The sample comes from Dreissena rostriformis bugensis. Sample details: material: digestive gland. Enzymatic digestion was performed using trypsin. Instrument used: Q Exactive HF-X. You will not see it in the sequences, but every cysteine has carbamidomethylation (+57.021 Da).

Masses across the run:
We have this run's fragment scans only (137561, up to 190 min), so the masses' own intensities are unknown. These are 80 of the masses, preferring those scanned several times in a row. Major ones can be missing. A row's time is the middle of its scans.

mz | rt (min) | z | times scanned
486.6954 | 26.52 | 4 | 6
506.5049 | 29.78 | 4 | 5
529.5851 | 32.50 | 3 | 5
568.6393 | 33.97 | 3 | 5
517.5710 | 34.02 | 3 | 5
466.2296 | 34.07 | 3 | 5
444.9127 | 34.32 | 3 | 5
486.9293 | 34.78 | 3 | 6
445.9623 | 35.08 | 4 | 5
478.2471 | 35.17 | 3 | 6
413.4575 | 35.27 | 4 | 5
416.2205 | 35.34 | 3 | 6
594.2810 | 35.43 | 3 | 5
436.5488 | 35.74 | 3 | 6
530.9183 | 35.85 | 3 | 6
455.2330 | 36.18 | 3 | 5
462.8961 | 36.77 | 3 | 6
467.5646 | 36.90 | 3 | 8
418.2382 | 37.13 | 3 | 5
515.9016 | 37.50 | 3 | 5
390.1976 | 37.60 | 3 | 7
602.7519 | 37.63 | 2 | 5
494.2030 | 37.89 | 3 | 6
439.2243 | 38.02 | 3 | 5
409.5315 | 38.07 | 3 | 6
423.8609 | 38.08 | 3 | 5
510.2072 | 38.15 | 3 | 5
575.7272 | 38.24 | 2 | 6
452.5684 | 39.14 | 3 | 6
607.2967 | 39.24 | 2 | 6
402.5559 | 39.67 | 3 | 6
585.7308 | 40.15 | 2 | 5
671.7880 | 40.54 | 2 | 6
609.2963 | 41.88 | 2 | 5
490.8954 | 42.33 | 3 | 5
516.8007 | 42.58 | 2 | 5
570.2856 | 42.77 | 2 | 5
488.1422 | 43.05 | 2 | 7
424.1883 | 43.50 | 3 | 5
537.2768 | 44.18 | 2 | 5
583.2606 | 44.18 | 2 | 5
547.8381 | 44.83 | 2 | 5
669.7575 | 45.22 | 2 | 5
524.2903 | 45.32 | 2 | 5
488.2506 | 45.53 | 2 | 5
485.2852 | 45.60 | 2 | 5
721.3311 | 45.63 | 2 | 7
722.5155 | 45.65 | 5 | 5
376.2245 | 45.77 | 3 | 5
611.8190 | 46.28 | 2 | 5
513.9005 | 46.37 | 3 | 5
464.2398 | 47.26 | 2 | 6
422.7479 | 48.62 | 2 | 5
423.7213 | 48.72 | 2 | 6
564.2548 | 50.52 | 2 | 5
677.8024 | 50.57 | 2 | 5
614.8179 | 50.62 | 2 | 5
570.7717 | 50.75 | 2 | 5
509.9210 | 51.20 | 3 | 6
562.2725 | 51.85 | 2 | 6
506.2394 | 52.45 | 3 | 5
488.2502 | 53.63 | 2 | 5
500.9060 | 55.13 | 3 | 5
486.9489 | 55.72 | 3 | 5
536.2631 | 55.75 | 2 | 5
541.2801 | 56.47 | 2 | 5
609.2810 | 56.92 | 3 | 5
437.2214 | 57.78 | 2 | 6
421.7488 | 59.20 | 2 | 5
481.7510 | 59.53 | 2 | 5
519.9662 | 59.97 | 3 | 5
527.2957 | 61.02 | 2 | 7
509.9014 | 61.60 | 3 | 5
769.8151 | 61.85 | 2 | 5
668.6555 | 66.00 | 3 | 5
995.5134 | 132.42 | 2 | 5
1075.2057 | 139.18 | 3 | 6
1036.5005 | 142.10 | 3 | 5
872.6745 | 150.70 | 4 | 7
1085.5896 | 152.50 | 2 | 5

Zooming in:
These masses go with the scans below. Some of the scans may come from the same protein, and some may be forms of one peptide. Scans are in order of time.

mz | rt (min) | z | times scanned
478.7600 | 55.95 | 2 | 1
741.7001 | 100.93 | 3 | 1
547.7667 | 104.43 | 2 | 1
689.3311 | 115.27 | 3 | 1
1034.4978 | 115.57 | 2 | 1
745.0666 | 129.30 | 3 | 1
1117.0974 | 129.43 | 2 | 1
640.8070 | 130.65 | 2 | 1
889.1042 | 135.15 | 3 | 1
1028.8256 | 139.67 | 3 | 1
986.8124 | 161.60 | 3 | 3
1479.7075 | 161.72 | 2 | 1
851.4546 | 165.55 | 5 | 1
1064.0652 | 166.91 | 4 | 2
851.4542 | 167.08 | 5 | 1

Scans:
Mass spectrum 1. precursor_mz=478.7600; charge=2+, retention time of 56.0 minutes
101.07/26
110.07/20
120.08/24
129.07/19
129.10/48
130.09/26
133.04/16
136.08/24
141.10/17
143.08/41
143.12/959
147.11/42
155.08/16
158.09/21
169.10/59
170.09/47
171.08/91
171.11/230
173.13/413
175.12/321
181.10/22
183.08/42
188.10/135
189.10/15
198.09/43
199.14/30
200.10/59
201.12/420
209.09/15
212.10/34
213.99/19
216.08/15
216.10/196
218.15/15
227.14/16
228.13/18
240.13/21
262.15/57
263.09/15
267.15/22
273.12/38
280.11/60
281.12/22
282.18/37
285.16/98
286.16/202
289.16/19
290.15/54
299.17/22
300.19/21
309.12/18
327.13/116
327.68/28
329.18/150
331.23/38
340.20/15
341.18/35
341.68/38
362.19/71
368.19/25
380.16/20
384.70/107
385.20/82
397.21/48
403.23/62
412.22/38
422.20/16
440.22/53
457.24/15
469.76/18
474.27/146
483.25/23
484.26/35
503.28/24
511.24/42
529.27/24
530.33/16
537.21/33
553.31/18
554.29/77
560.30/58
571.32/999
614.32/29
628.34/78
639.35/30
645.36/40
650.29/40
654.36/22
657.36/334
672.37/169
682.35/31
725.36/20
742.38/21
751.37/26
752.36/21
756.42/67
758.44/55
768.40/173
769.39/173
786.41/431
Putative peptide: GINTPALDR
Probability correct: 0.99
Fragment ions:
y5 571.32
a2 143.12
y7 786.41
y1 175.12
b2 171.11
y5^2+ 286.16
internal NT 216.10
y7-H2O 768.40
y7-NH3 769.39
y6 672.37
internal INT 329.18
y4 474.27
internal NT-CO 188.10
y7-H2O^2+ 384.70
b3 285.16
y7-NH3^2+ 385.20
b6 554.29
y3 403.23
internal PA 169.10
y2 290.15
internal PALD 397.21
internal NT-H2O 198.09
y2-NH3 273.12
internal PAL 282.18
y6-H2O^2+ 327.68
b4-H2O 368.19
b5 483.25
y6-H2O 654.36
b3-H2O 267.15
y1-NH3 158.09
p-H2O^2+ 469.76
y5-H2O 553.31
internal IN 228.13
internal PA-CO 141.10
y4-NH3 457.24

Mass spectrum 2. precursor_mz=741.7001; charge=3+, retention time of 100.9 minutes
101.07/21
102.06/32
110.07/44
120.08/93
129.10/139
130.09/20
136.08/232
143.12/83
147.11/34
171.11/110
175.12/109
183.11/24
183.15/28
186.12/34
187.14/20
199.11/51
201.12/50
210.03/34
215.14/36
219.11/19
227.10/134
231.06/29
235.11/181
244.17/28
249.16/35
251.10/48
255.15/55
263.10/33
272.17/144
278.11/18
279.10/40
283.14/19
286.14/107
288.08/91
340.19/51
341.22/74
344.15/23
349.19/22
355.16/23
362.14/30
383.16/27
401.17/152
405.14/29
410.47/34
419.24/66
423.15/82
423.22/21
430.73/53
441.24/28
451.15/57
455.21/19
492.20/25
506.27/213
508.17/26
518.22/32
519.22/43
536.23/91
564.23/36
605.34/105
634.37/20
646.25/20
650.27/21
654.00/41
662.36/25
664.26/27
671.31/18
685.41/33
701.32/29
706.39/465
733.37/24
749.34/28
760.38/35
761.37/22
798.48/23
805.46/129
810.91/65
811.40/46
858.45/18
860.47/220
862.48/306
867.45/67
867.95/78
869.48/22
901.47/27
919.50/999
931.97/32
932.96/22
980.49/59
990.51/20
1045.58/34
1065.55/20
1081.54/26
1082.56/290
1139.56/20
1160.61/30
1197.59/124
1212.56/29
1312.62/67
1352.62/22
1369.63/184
Putative peptide: DFPELTMEVDGKPESIMKR picked at isotope +1
Probability correct: 0.90
Fragment ions:
y7 860.47
a2 235.11
y1 175.12
imm F 120.08
y15^2+ isotope 867.95
y15^2+ 867.45
y14^2+ 810.91
y17^2+ 980.49
y7^2+ 430.73
y17^3+ 654.00
y13^2+ 760.38
y9 1045.58
b2 263.10
y16^2+ 931.97
imm E 102.06
y10 1160.61
y5 634.37
y15-H2O^2+ 858.45

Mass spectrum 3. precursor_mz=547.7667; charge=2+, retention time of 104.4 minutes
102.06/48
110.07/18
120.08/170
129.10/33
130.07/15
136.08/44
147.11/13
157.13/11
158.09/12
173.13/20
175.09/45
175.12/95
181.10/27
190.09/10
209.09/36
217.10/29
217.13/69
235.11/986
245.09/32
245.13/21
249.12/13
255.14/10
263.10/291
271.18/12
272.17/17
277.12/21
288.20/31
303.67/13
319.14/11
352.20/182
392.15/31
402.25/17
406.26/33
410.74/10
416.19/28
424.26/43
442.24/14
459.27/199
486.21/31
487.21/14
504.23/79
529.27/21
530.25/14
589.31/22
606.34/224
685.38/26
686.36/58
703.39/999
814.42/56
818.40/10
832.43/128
Putative peptide: DFEPFGNIR
Probability correct: 0.99
Fragment ions:
y6 703.39
a2 235.11
b2 263.10
y5 606.34
y4 459.27
y6^2+ 352.20
imm F 120.08
y7 832.43
y1 175.12
internal PF-CO 217.13
y6-NH3 686.36
y7-H2O 814.42
imm E 102.06
b2-H2O 245.09
y2 288.20
b3 392.15
internal PFGN 416.19
y5-NH3 589.31
internal PF 245.13
internal FE 277.12
internal PFGNI 529.27
y3 402.25
y4-NH3 442.24
y5^2+ 303.67
internal FE-CO 249.12
y2-NH3 271.18
y1-NH3 158.09
internal FGN 319.14

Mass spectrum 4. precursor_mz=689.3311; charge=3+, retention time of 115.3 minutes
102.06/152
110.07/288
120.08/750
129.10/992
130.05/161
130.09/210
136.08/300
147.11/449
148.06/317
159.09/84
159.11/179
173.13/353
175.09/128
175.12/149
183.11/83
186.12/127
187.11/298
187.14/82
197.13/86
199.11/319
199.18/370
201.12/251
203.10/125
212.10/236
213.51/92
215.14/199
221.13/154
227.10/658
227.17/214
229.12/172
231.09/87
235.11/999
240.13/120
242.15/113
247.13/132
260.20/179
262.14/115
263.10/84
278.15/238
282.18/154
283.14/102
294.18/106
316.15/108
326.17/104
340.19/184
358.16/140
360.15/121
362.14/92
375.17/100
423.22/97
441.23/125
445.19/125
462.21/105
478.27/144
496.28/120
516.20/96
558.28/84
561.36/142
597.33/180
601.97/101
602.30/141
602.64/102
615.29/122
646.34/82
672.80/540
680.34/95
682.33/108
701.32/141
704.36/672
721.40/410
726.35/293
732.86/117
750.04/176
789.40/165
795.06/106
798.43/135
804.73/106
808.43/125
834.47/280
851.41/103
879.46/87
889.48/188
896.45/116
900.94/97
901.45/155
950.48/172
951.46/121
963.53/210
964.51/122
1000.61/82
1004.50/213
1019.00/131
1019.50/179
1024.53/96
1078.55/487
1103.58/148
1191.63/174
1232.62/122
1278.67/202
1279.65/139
Putative peptide: DFPELTMEVDGKPESIMK
Probability correct: 0.99
Fragment ions:
a2 235.11
y1-H2O 129.10
imm F 120.08
y6 704.36
b12-H2O^2+ 672.80
y1 147.11
y2 278.15
y9 1004.50
y1-NH3 130.09
y8 889.48
internal PEL 340.19
y14^2+ 789.40
imm E 102.06
y10 1103.58
y4 478.27
internal PELTME 701.32
y16^3+ isotope 602.30
internal PELT 441.23
y11 1232.62
b3 360.15
y13^2+ 732.86
y12^2+ 682.33
y16^3+ 601.97
internal TME 362.14
b2 263.10

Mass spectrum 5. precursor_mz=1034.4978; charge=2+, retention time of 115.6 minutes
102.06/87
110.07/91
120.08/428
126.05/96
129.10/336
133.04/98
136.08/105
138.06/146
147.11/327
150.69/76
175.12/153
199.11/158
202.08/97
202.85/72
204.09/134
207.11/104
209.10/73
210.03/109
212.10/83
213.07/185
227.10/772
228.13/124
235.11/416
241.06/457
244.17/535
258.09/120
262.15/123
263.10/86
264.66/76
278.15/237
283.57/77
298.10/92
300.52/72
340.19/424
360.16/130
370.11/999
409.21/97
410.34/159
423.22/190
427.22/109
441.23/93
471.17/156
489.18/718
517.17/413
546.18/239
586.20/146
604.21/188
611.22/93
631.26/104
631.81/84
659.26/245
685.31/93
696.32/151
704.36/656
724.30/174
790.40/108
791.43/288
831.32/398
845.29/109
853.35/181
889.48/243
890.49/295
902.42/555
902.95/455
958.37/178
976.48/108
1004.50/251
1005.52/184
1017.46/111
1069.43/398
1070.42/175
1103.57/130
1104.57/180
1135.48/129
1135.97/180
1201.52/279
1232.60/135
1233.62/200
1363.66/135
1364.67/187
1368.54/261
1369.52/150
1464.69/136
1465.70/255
Putative peptide: DFPELTMEVDGKPESIMK picked at isotope +2
Probability correct: 0.99
Fragment ions:
y6 704.36
imm F 120.08
a2 235.11
y1-H2O 129.10
y1 147.11
y8 isotope 890.49
y9 1004.50
y8 889.48
y2 278.15
y11 isotope 1233.62
y12 isotope 1364.67
y10 isotope 1104.57
y13 1464.69
y12 1363.66
y11 1232.60
y10 1103.57
b3 360.16
b6-H2O 685.31
imm E 102.06
b2 263.10

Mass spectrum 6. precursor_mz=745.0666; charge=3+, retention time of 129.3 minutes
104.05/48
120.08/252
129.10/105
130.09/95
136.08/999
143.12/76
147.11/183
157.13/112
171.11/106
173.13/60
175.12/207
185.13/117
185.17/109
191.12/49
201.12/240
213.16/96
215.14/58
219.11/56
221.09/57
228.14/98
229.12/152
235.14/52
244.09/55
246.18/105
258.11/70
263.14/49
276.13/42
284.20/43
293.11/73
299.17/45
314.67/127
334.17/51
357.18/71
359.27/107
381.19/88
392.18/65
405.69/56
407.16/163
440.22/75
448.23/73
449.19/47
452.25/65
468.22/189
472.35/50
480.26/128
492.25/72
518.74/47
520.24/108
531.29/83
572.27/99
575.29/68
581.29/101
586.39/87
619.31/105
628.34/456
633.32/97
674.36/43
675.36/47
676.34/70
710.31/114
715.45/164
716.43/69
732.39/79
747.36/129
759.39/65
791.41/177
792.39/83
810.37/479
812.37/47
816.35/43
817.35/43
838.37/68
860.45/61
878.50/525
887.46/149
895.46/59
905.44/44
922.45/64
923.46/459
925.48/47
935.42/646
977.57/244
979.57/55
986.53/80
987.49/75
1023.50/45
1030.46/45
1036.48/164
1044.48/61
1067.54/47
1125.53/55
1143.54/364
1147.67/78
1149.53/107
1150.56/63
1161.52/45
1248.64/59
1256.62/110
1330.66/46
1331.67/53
Putative peptide: VGSHVTGGDIYGLVYENILVK
Probability correct: 0.99
Fragment ions:
imm Y 136.08
y7 878.50
b9 810.37
b10 923.46
b12 1143.54
y8 977.57
y1 147.11
internal YEN 407.16
b5 480.26
b13 1256.62
internal YENI 520.24
y3 359.27
y2 246.18
a2 129.10
b12^2+ 572.27
y1-NH3 130.09
b4 381.19
y5 586.39
y18-H2O^2+ 986.53
y10 1147.67
internal ENI 357.18
internal DIY 392.18
a10 895.46
b9^2+ 405.69
b12-H2O 1125.53
internal IYG 334.17
y4 472.35
b10-H2O 905.44

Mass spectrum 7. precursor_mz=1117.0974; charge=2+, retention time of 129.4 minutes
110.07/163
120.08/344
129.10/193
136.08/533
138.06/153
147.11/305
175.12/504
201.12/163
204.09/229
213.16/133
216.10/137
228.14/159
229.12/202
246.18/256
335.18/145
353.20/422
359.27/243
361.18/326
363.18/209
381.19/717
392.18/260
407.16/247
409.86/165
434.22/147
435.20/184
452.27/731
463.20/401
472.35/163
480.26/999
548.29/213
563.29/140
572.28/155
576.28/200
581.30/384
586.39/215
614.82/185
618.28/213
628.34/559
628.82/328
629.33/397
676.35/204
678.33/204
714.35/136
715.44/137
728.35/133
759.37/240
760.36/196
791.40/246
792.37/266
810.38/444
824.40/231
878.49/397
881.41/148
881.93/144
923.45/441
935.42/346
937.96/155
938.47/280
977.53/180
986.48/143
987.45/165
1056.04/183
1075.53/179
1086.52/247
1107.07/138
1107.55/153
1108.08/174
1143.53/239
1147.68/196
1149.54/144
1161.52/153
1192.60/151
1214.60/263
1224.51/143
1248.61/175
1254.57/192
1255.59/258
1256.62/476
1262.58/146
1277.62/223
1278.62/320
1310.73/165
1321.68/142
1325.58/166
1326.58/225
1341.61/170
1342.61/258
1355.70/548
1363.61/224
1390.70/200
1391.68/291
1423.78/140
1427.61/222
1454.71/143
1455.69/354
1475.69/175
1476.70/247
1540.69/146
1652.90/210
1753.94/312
The same neutral mass as scan 6, at another charge and at about the same time. Shared peaks include scan 6's b13, y1, y2, y3, y4, y5, y7 and y10.
Putative peptide: VGSHVTGGDIYGLVYENILVK
Probability correct: 0.99
Fragment ions:
b5 480.26
a5 452.27
b4 381.19
b14 1355.70
imm Y 136.08
b13 1256.62
b9 810.38
b10 923.45
y7 878.49
b6 581.30
b13^2+ 628.82
y16 1753.94
y1 147.11
b18^2+ isotope 938.47
b9-H2O 792.37
internal DIY 392.18
y2 246.18
b11 1086.52
internal YEN 407.16
y3 359.27
b12 1143.53
b16^2+ 824.40
y5 586.39
y15 1652.90
b4-H2O 363.18
y10 1147.68
a2 129.10
p-H2O^2+ 1108.08
y11 1310.73
imm H 110.07
y4 472.35
b18^2+ 937.96
b12^2+ 572.28
b17^2+ 881.41
b6-H2O 563.29
internal TGG 216.10
y6 715.44

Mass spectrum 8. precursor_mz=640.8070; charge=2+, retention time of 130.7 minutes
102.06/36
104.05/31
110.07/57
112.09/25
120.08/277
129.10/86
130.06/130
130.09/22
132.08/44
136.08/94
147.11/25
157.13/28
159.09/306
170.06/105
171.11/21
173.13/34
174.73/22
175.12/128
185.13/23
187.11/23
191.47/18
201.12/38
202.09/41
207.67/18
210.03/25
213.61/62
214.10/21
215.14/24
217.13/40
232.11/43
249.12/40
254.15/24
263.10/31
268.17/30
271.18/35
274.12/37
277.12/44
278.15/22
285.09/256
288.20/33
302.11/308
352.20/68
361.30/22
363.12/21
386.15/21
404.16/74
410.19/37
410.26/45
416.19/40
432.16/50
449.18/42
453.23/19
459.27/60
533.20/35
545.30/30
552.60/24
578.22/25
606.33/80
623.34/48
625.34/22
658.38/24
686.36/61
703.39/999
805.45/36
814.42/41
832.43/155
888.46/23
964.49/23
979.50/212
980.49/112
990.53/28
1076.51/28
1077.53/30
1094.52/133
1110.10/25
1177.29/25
Against scan 3, the neutral mass is about 186.08 Da heavier. The peaks in common include that scan's y1, y2, y4, y5, y6, y6^2+ and y7. Shifted by that mass: that scan's b2 to 449.18 (b3 here), b3 to 578.22 (b4 here).
Putative peptide: WDFEPFGNIR
Probability correct: 0.99
Fragment ions:
y6 703.39
b2 302.11
imm W 159.09
imm F 120.08
y8 979.50
y7 832.43
y9 1094.52
y1 175.12
y5 606.33
y6^2+ 352.20
y6-NH3 686.36
y4 459.27
internal FE 277.12
b3 449.18
y7-H2O 814.42
internal FE-CO 249.12
internal PFGN 416.19
a2 274.12
imm E 102.06
y2-NH3 271.18
y2 288.20
internal DF 263.10
y9-H2O 1076.51
b4 578.22
imm R-NH3 112.09

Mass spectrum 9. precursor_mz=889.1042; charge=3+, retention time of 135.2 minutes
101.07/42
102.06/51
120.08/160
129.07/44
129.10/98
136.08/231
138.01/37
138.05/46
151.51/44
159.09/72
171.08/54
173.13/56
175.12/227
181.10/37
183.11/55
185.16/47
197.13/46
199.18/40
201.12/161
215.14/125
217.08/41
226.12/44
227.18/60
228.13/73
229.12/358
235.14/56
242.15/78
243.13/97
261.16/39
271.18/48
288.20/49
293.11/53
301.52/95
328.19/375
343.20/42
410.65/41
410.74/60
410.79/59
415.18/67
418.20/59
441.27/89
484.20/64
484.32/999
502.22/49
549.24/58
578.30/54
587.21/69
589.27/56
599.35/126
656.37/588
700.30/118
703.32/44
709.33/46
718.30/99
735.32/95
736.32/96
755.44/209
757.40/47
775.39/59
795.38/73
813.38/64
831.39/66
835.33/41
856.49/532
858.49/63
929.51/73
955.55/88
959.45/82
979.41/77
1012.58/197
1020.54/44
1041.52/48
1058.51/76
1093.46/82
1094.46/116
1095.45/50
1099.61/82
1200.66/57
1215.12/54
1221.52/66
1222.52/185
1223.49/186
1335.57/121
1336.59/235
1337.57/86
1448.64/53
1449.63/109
Putative peptide: LEGDMATIQVYEDTSGVTVGDPVLR
Probability correct: 0.99
Fragment ions:
y4 484.32
y6 656.37
y8 856.49
imm Y 136.08
y1 175.12
y7 755.44
y10 1012.58
internal VT 201.12
y5 599.35
a2 215.14
b7-H2O 700.30
b7 718.30
b2 243.13
y9 955.55
y11 1099.61
b9 959.45
internal IQ 242.15
b10 1058.51
internal QV 228.13
b4 415.18
b8 831.39
b8-H2O 813.38
y12 1200.66
internal VT-CO 173.13
internal VT-H2O 183.11
internal YE 293.11
imm E 102.06
y2 288.20
y2-NH3 271.18
internal PV 197.13
imm Q 101.07
internal DT 217.08
Probable second peptide in the scan: DLVILENQDWMQDR, 2+, precursor 887.93. Ions: b2 229.12, b3 328.19, y3 418.20, b4 441.27, y4 549.24, y5 735.32

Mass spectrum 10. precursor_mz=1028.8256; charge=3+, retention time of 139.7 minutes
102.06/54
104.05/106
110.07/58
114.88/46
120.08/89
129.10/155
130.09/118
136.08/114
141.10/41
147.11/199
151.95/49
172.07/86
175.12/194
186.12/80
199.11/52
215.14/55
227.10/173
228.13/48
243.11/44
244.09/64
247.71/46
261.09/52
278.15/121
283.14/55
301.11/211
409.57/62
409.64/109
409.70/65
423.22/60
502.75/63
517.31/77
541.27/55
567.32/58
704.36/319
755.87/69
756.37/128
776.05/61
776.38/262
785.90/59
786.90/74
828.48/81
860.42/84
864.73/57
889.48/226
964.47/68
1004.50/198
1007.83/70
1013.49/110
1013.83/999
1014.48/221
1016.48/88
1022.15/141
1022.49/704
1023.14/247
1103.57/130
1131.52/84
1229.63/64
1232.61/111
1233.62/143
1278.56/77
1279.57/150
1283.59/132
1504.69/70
Putative peptide: GNEMSEVLRDFPELTMEVDGKPESIMK picked at isotope +3
Probability correct: 0.99
Fragment ions:
p-NH3^3+ isotope 1022.49
y6 704.36
y8 889.48
b3 301.11
y1 147.11
y9 1004.50
y1-H2O 129.10
b11 isotope 1279.57
y11 isotope 1233.62
p-NH3^3+ 1022.15
y10 1103.57
y2 278.15
y1-NH3 130.09
y11 1232.61
imm M 104.05
imm F 120.08
b9 1016.48
b2 172.07
b10 1131.52
b11 1278.56
b13 1504.69
y9^2+ 502.75
imm E 102.06

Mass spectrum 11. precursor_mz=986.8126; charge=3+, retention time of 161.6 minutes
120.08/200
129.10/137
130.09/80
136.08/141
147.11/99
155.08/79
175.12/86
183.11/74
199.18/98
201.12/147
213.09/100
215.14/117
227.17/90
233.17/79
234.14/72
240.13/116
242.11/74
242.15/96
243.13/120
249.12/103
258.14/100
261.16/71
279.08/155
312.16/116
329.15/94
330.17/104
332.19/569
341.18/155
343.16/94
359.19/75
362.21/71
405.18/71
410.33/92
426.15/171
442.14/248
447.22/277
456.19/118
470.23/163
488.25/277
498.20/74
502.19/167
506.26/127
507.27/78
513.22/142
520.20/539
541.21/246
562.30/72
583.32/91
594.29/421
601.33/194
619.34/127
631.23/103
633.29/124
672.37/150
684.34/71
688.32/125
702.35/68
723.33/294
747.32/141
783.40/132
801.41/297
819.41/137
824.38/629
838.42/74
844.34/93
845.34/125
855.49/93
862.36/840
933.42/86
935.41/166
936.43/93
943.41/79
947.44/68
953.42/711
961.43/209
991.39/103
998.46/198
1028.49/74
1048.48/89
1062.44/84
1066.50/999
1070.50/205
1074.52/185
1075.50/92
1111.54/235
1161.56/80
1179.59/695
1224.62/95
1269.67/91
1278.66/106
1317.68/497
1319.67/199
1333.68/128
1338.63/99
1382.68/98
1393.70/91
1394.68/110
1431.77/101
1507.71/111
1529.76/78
Putative peptide: GTVTFIAEPGSYDINDVILETEFDGQK
Probability correct: 0.99
Fragment ions:
y9 1066.50
y8 953.42
y10 1179.59
y7 824.38
y3 332.19
internal PGSYD 520.20
y5 594.29
b8-H2O 801.41
y6 723.33
y4 447.22
b5-H2O 488.25
y19^2+ 1070.50
imm F 120.08
b6-H2O 601.33
y8-H2O 935.41
b4-H2O 341.18
b7-H2O 672.37
internal TV 201.12
imm Y 136.08
y1-H2O 129.10
b8 819.41
b6 619.34
b5 506.26
internal PGSYDI 633.29
internal LE 243.13
internal LE-CO 215.14
b3-H2O 240.13
y13 1507.71
y11 1278.66
internal TF 249.12
b3 258.14
y1 147.11
b13 1338.63
internal IL-CO 199.18
internal NDV 329.15
internal DIN 343.16
y12 1393.70
internal IL 227.17
y9-H2O 1048.48
y10-H2O 1161.56
y1-NH3 130.09
internal FI-CO 233.17
internal PG 155.08
b4 359.19
internal PGS 242.11
internal TV-H2O 183.11
internal PGSY 405.18
internal TFI 362.21
internal FI 261.16

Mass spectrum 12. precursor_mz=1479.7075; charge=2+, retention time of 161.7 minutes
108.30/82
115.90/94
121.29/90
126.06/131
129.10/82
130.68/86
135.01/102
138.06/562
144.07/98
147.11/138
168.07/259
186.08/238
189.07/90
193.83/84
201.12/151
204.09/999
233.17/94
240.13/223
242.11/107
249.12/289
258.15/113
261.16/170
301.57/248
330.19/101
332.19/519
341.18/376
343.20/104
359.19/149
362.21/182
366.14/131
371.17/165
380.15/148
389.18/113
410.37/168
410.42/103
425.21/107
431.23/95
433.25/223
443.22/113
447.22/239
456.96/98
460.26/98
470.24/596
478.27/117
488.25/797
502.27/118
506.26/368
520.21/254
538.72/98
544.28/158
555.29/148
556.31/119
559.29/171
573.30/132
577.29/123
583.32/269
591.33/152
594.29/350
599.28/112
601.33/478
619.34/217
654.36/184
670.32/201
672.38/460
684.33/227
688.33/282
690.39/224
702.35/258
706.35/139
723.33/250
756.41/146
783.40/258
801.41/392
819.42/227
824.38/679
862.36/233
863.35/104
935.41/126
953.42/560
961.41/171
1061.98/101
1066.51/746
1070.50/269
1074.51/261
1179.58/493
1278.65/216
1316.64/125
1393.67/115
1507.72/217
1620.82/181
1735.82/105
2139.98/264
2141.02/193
Same neutral mass as scan 11, at another charge and at about the same time. Recurring here: that scan's y6, y7, y8, y9, y10, y11, y13 and y19^2+.
Putative peptide: GTVTFIAEPGSYDINDVILETEFDGQK
Probability correct: 0.99
Fragment ions:
b5-H2O 488.25
y9 1066.51
y7 824.38
y8 953.42
y3 332.19
y10 1179.58
b6-H2O 601.33
b7-H2O 672.38
b8-H2O 801.41
b4-H2O 341.18
b5 506.26
y5 594.29
internal TF 249.12
y19^2+ 1070.50
y19 2139.98
internal PGSYD 520.21
y6 723.33
y4 447.22
b8 819.42
b7 690.39
internal TFIA 433.25
b3-H2O 240.13
b6 619.34
y13 1507.72
y11 1278.65
internal TFI 362.21
y14 1620.82
internal FI 261.16
internal TV 201.12
b4 359.19
y1 147.11
y8-H2O 935.41
a5 478.27
y12 1393.67
b3 258.15
internal PGS 242.11
y15 1735.82
y19-NH3^2+ 1061.98
internal FI-CO 233.17
y1-H2O 129.10

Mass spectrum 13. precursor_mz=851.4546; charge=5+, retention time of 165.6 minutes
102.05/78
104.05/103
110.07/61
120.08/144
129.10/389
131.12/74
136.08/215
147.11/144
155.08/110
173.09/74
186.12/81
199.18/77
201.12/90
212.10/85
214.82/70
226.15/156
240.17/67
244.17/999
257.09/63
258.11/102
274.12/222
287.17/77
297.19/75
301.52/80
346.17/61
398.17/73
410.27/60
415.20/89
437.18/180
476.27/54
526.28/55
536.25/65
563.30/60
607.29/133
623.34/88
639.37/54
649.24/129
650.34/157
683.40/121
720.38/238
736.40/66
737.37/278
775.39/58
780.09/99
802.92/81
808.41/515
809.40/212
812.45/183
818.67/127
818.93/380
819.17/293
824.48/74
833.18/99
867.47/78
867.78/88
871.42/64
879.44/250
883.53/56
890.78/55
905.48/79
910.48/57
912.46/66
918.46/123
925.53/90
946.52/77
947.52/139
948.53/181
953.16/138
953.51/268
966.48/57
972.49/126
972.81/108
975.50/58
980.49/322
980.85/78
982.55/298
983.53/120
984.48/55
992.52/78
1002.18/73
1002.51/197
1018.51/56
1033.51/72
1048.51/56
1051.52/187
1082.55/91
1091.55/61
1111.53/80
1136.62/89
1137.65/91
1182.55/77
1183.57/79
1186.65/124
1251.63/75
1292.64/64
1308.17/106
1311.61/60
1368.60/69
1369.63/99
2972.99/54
Putative peptide: TGKPLSVELGPGIM[Oxidation]GSIFDGIQRPLEDIAHLM[Oxidation]QSIYIPK
Probability correct: 0.90
Fragment ions:
y2 244.17
y1-H2O 129.10
b17-NH3^2+ 818.93
b10 982.55
y25^3+ isotope 953.51
imm Y 136.08
y26^3+ isotope 1002.51
b8 812.45
y11-NH3^2+ 650.34
y2-H2O 226.15
imm F 120.08
y1 147.11
y25^3+ 953.16
b7 683.40
imm M 104.05
y20^3+ 780.09
b9 925.53
internal PGIM[Oxidation] 415.20
b12 1136.62
y10^2+ 623.34
internal GPG 212.10
y22^3+ 867.47
imm E 102.05
b3 287.17
y26^3+ 1002.18
imm H 110.07
internal PLSVEL 639.37
Probable second peptide in the scan: LCYVALDFEQEMATAASSSSLEK, 3+, precursor 850.73. Ions: b2 274.12, b3 437.18, y4 476.27, b4 536.25, y5 563.30, b5 607.29, b6 720.38, y7 737.37, y8 808.41, y9 879.44, y10 980.49, y11 1051.52, y13 1311.61

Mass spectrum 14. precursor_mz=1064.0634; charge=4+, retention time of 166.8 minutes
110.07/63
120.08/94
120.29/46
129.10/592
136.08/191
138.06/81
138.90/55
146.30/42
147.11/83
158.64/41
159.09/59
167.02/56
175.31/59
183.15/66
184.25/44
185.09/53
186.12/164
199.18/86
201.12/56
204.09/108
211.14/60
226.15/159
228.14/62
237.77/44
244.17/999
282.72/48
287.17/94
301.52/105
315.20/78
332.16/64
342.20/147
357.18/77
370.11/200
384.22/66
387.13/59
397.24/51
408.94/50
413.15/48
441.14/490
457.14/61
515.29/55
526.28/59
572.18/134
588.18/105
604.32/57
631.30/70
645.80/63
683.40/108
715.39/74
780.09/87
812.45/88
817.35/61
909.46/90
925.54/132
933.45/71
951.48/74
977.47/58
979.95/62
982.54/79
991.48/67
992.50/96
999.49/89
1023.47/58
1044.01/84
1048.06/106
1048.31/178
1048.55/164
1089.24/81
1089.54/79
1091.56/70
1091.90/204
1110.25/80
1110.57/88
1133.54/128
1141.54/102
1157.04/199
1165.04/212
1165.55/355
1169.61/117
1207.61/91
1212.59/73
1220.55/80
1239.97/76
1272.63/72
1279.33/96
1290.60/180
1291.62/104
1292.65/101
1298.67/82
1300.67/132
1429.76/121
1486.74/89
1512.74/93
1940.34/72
Same neutral mass as scan 13, at another charge. The peaks in common include that scan's b3, b7, b8, b9, b10, y1, y2 and y20^3+.
Putative peptide: TGKPLSVELGPGIM[Oxidation]GSIFDGIQRPLEDIAHLM[Oxidation]QSIYIPK
Probability correct: 0.90
Fragment ions:
y2 244.17
y1-H2O 129.10
imm Y 136.08
p-CH4SO^4+ isotope 1048.31
y2-H2O 226.15
b7^2+ 342.20
b9 925.54
y22^2+ 1300.67
y12 1429.76
y20^2+ 1169.61
b7 683.40
p-CH4SO^4+ 1048.06
b3 287.17
imm F 120.08
b34^3+ 1207.61
b8 812.45
y20^3+ 780.09
y1 147.11
y11-H2O 1298.67
y30^3+ 1110.25
b10 982.54
y12^2+ 715.39
y9-NH3 1091.56
b4 384.22
imm H 110.07
internal PLSVE 526.28
internal PLSV 397.24

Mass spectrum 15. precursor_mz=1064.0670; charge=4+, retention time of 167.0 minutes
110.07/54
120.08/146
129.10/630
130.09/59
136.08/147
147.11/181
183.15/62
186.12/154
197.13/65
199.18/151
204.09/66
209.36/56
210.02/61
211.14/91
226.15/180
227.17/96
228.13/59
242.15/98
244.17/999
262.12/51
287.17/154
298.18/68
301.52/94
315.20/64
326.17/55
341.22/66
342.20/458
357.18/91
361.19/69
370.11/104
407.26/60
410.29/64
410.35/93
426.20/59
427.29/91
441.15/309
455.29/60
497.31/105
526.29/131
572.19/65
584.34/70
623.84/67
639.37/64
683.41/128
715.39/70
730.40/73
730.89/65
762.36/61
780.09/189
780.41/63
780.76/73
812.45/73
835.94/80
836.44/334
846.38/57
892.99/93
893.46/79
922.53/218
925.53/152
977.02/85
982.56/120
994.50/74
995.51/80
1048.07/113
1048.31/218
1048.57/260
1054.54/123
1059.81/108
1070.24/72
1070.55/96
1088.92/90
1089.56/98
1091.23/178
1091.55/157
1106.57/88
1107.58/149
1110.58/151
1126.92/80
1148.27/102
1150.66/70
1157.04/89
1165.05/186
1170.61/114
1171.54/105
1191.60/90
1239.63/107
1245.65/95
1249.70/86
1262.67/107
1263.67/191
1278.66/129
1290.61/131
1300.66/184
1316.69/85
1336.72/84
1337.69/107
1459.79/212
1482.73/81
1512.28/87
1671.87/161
The same neutral mass as scan 13, in a different charge state. Recurring here: scan 13's b3, b7, b8, b9, b10, y1, y2 and y20^3+.
Putative peptide: TGKPLSVELGPGIM[Oxidation]GSIFDGIQRPLEDIAHLM[Oxidation]QSIYIPK
Probability correct: 0.90
Fragment ions:
y2 244.17
y1-H2O 129.10
b7^2+ 342.20
p-CH4SO^4+ 2nd isotope 1048.57
p-CH4SO^4+ isotope 1048.31
y20^3+ 780.09
y22^2+ 1300.66
y1 147.11
y2-H2O 226.15
y29^3+ 1091.23
b3 287.17
b9 925.53
b22^2+ 1107.58
imm Y 136.08
imm F 120.08
internal PLSVE 526.29
b7 683.41
b10 982.56
p-CH4SO^4+ 1048.07
p-NH3^4+ 1059.81
b5 497.31
y10 1245.65
b13 1249.70
y11 1316.69
y8 995.51
b8 812.45
y12^2+ 715.39
b6 584.34
internal PLSVEL 639.37
y1-NH3 130.09
imm H 110.07

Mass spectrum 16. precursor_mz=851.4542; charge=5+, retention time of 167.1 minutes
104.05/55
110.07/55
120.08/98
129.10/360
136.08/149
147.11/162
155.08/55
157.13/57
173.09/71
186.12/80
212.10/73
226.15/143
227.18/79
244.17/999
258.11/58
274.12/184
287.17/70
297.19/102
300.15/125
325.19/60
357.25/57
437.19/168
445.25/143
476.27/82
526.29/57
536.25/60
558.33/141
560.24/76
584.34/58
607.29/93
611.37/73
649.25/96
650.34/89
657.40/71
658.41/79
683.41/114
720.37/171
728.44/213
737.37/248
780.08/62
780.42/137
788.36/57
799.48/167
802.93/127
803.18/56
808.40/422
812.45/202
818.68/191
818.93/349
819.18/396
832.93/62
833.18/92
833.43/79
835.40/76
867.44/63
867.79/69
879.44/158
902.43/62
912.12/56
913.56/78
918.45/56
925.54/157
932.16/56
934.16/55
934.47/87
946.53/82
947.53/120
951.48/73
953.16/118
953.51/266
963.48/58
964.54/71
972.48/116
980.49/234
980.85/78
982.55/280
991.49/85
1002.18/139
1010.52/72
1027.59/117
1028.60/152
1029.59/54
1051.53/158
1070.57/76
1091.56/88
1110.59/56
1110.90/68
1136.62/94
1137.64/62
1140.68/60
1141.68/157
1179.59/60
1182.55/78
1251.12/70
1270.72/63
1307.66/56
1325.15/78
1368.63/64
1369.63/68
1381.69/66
The same precursor as scan 13, but 2 min later. Recurring here: scan 13's b9, b10, b12, y1, y2, y20^3+, y25^3+ and y26^3+.
Putative peptide: TGKPLSVELGPGIM[Oxidation]GSIFDGIQRPLEDIAHLM[Oxidation]QSIYIPK
Probability correct: 0.90
Fragment ions:
y2 244.17
y1-H2O 129.10
b17-NH3^2+ 818.93
b10 982.55
y25^3+ isotope 953.51
b8 812.45
y1 147.11
b9 925.54
imm Y 136.08
y2-H2O 226.15
y26^3+ 1002.18
y20^3+ isotope 780.42
internal ELG 300.15
y25^3+ 953.16
b7 683.41
imm F 120.08
b12 1136.62
y11-NH3^2+ 650.34
y9-NH3 1091.56
internal GPG 212.10
b10-H2O 964.54
b3 287.17
y22^3+ 867.44
y20^3+ 780.08
internal LGPG 325.19
b6 584.34
y3 357.25
internal PLSVE 526.29
y24^3+ 934.16
imm H 110.07
imm M 104.05
Probable second peptide in the scan: LCYVALDFEQEMATAASSSSLEK, 3+, precursor 850.73. Ions: b2 274.12, b3 437.19, y4 476.27, b4 536.25, b5 607.29, b6 720.37, y7 737.37, y8 808.40, b7 835.40, y9 879.44, y10 980.49, y11 1051.53

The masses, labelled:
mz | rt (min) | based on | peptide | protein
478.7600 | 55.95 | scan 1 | GINTPALDR | H(+)-transporting two-sector ATPase (A0A9D3YIE1)
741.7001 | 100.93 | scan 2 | DFPELTMEVDGKPESIMKR picked at isotope +1 | H(+)-transporting two-sector ATPase (A0A9D3YIE1)
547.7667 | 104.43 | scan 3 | DFEPFGNIR | H(+)-transporting two-sector ATPase (A0A9D3YIE1)
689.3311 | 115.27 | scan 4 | DFPELTMEVDGKPESIMK | H(+)-transporting two-sector ATPase (A0A9D3YIE1)
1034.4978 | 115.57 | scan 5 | DFPELTMEVDGKPESIMK picked at isotope +2 | H(+)-transporting two-sector ATPase (A0A9D3YIE1)
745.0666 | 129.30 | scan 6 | VGSHVTGGDIYGLVYENILVK | H(+)-transporting two-sector ATPase (A0A9D3YIE1)
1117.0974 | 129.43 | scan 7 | VGSHVTGGDIYGLVYENILVK | H(+)-transporting two-sector ATPase (A0A9D3YIE1)
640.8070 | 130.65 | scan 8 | WDFEPFGNIR | H(+)-transporting two-sector ATPase (A0A9D3YIE1)
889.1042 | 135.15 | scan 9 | LEGDMATIQVYEDTSGVTVGDPVLR | H(+)-transporting two-sector ATPase (A0A9D3YIE1)
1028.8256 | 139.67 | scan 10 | GNEMSEVLRDFPELTMEVDGKPESIMK picked at isotope +3 | H(+)-transporting two-sector ATPase (A0A9D3YIE1)
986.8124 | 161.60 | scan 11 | GTVTFIAEPGSYDINDVILETEFDGQK | H(+)-transporting two-sector ATPase (A0A9D3YIE1)
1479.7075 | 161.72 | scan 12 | GTVTFIAEPGSYDINDVILETEFDGQK | H(+)-transporting two-sector ATPase (A0A9D3YIE1)
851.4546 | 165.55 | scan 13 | TGKPLSVELGPGIM[Oxidation]GSIFDGIQRPLEDIAHLM[Oxidation]QSIYIPK | H(+)-transporting two-sector ATPase (A0A9D3YIE1)
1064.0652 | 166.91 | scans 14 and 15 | TGKPLSVELGPGIM[Oxidation]GSIFDGIQRPLEDIAHLM[Oxidation]QSIYIPK | H(+)-transporting two-sector ATPase (A0A9D3YIE1)
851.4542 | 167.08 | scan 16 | TGKPLSVELGPGIM[Oxidation]GSIFDGIQRPLEDIAHLM[Oxidation]QSIYIPK | H(+)-transporting two-sector ATPase (A0A9D3YIE1)

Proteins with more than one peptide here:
- Scans 1, 2, 3, 4, 5, 6, 7, 8, 9, 10, 11, 12, 13, 14, 15 and 16: 10 peptides of H(+)-transporting two-sector ATPase (DPMN_076051, A0A9D3YIE1, Dreissena polymorpha). These scans cover residues 62-134, 138-168, 179-205 and 286-313 of its 622 residues.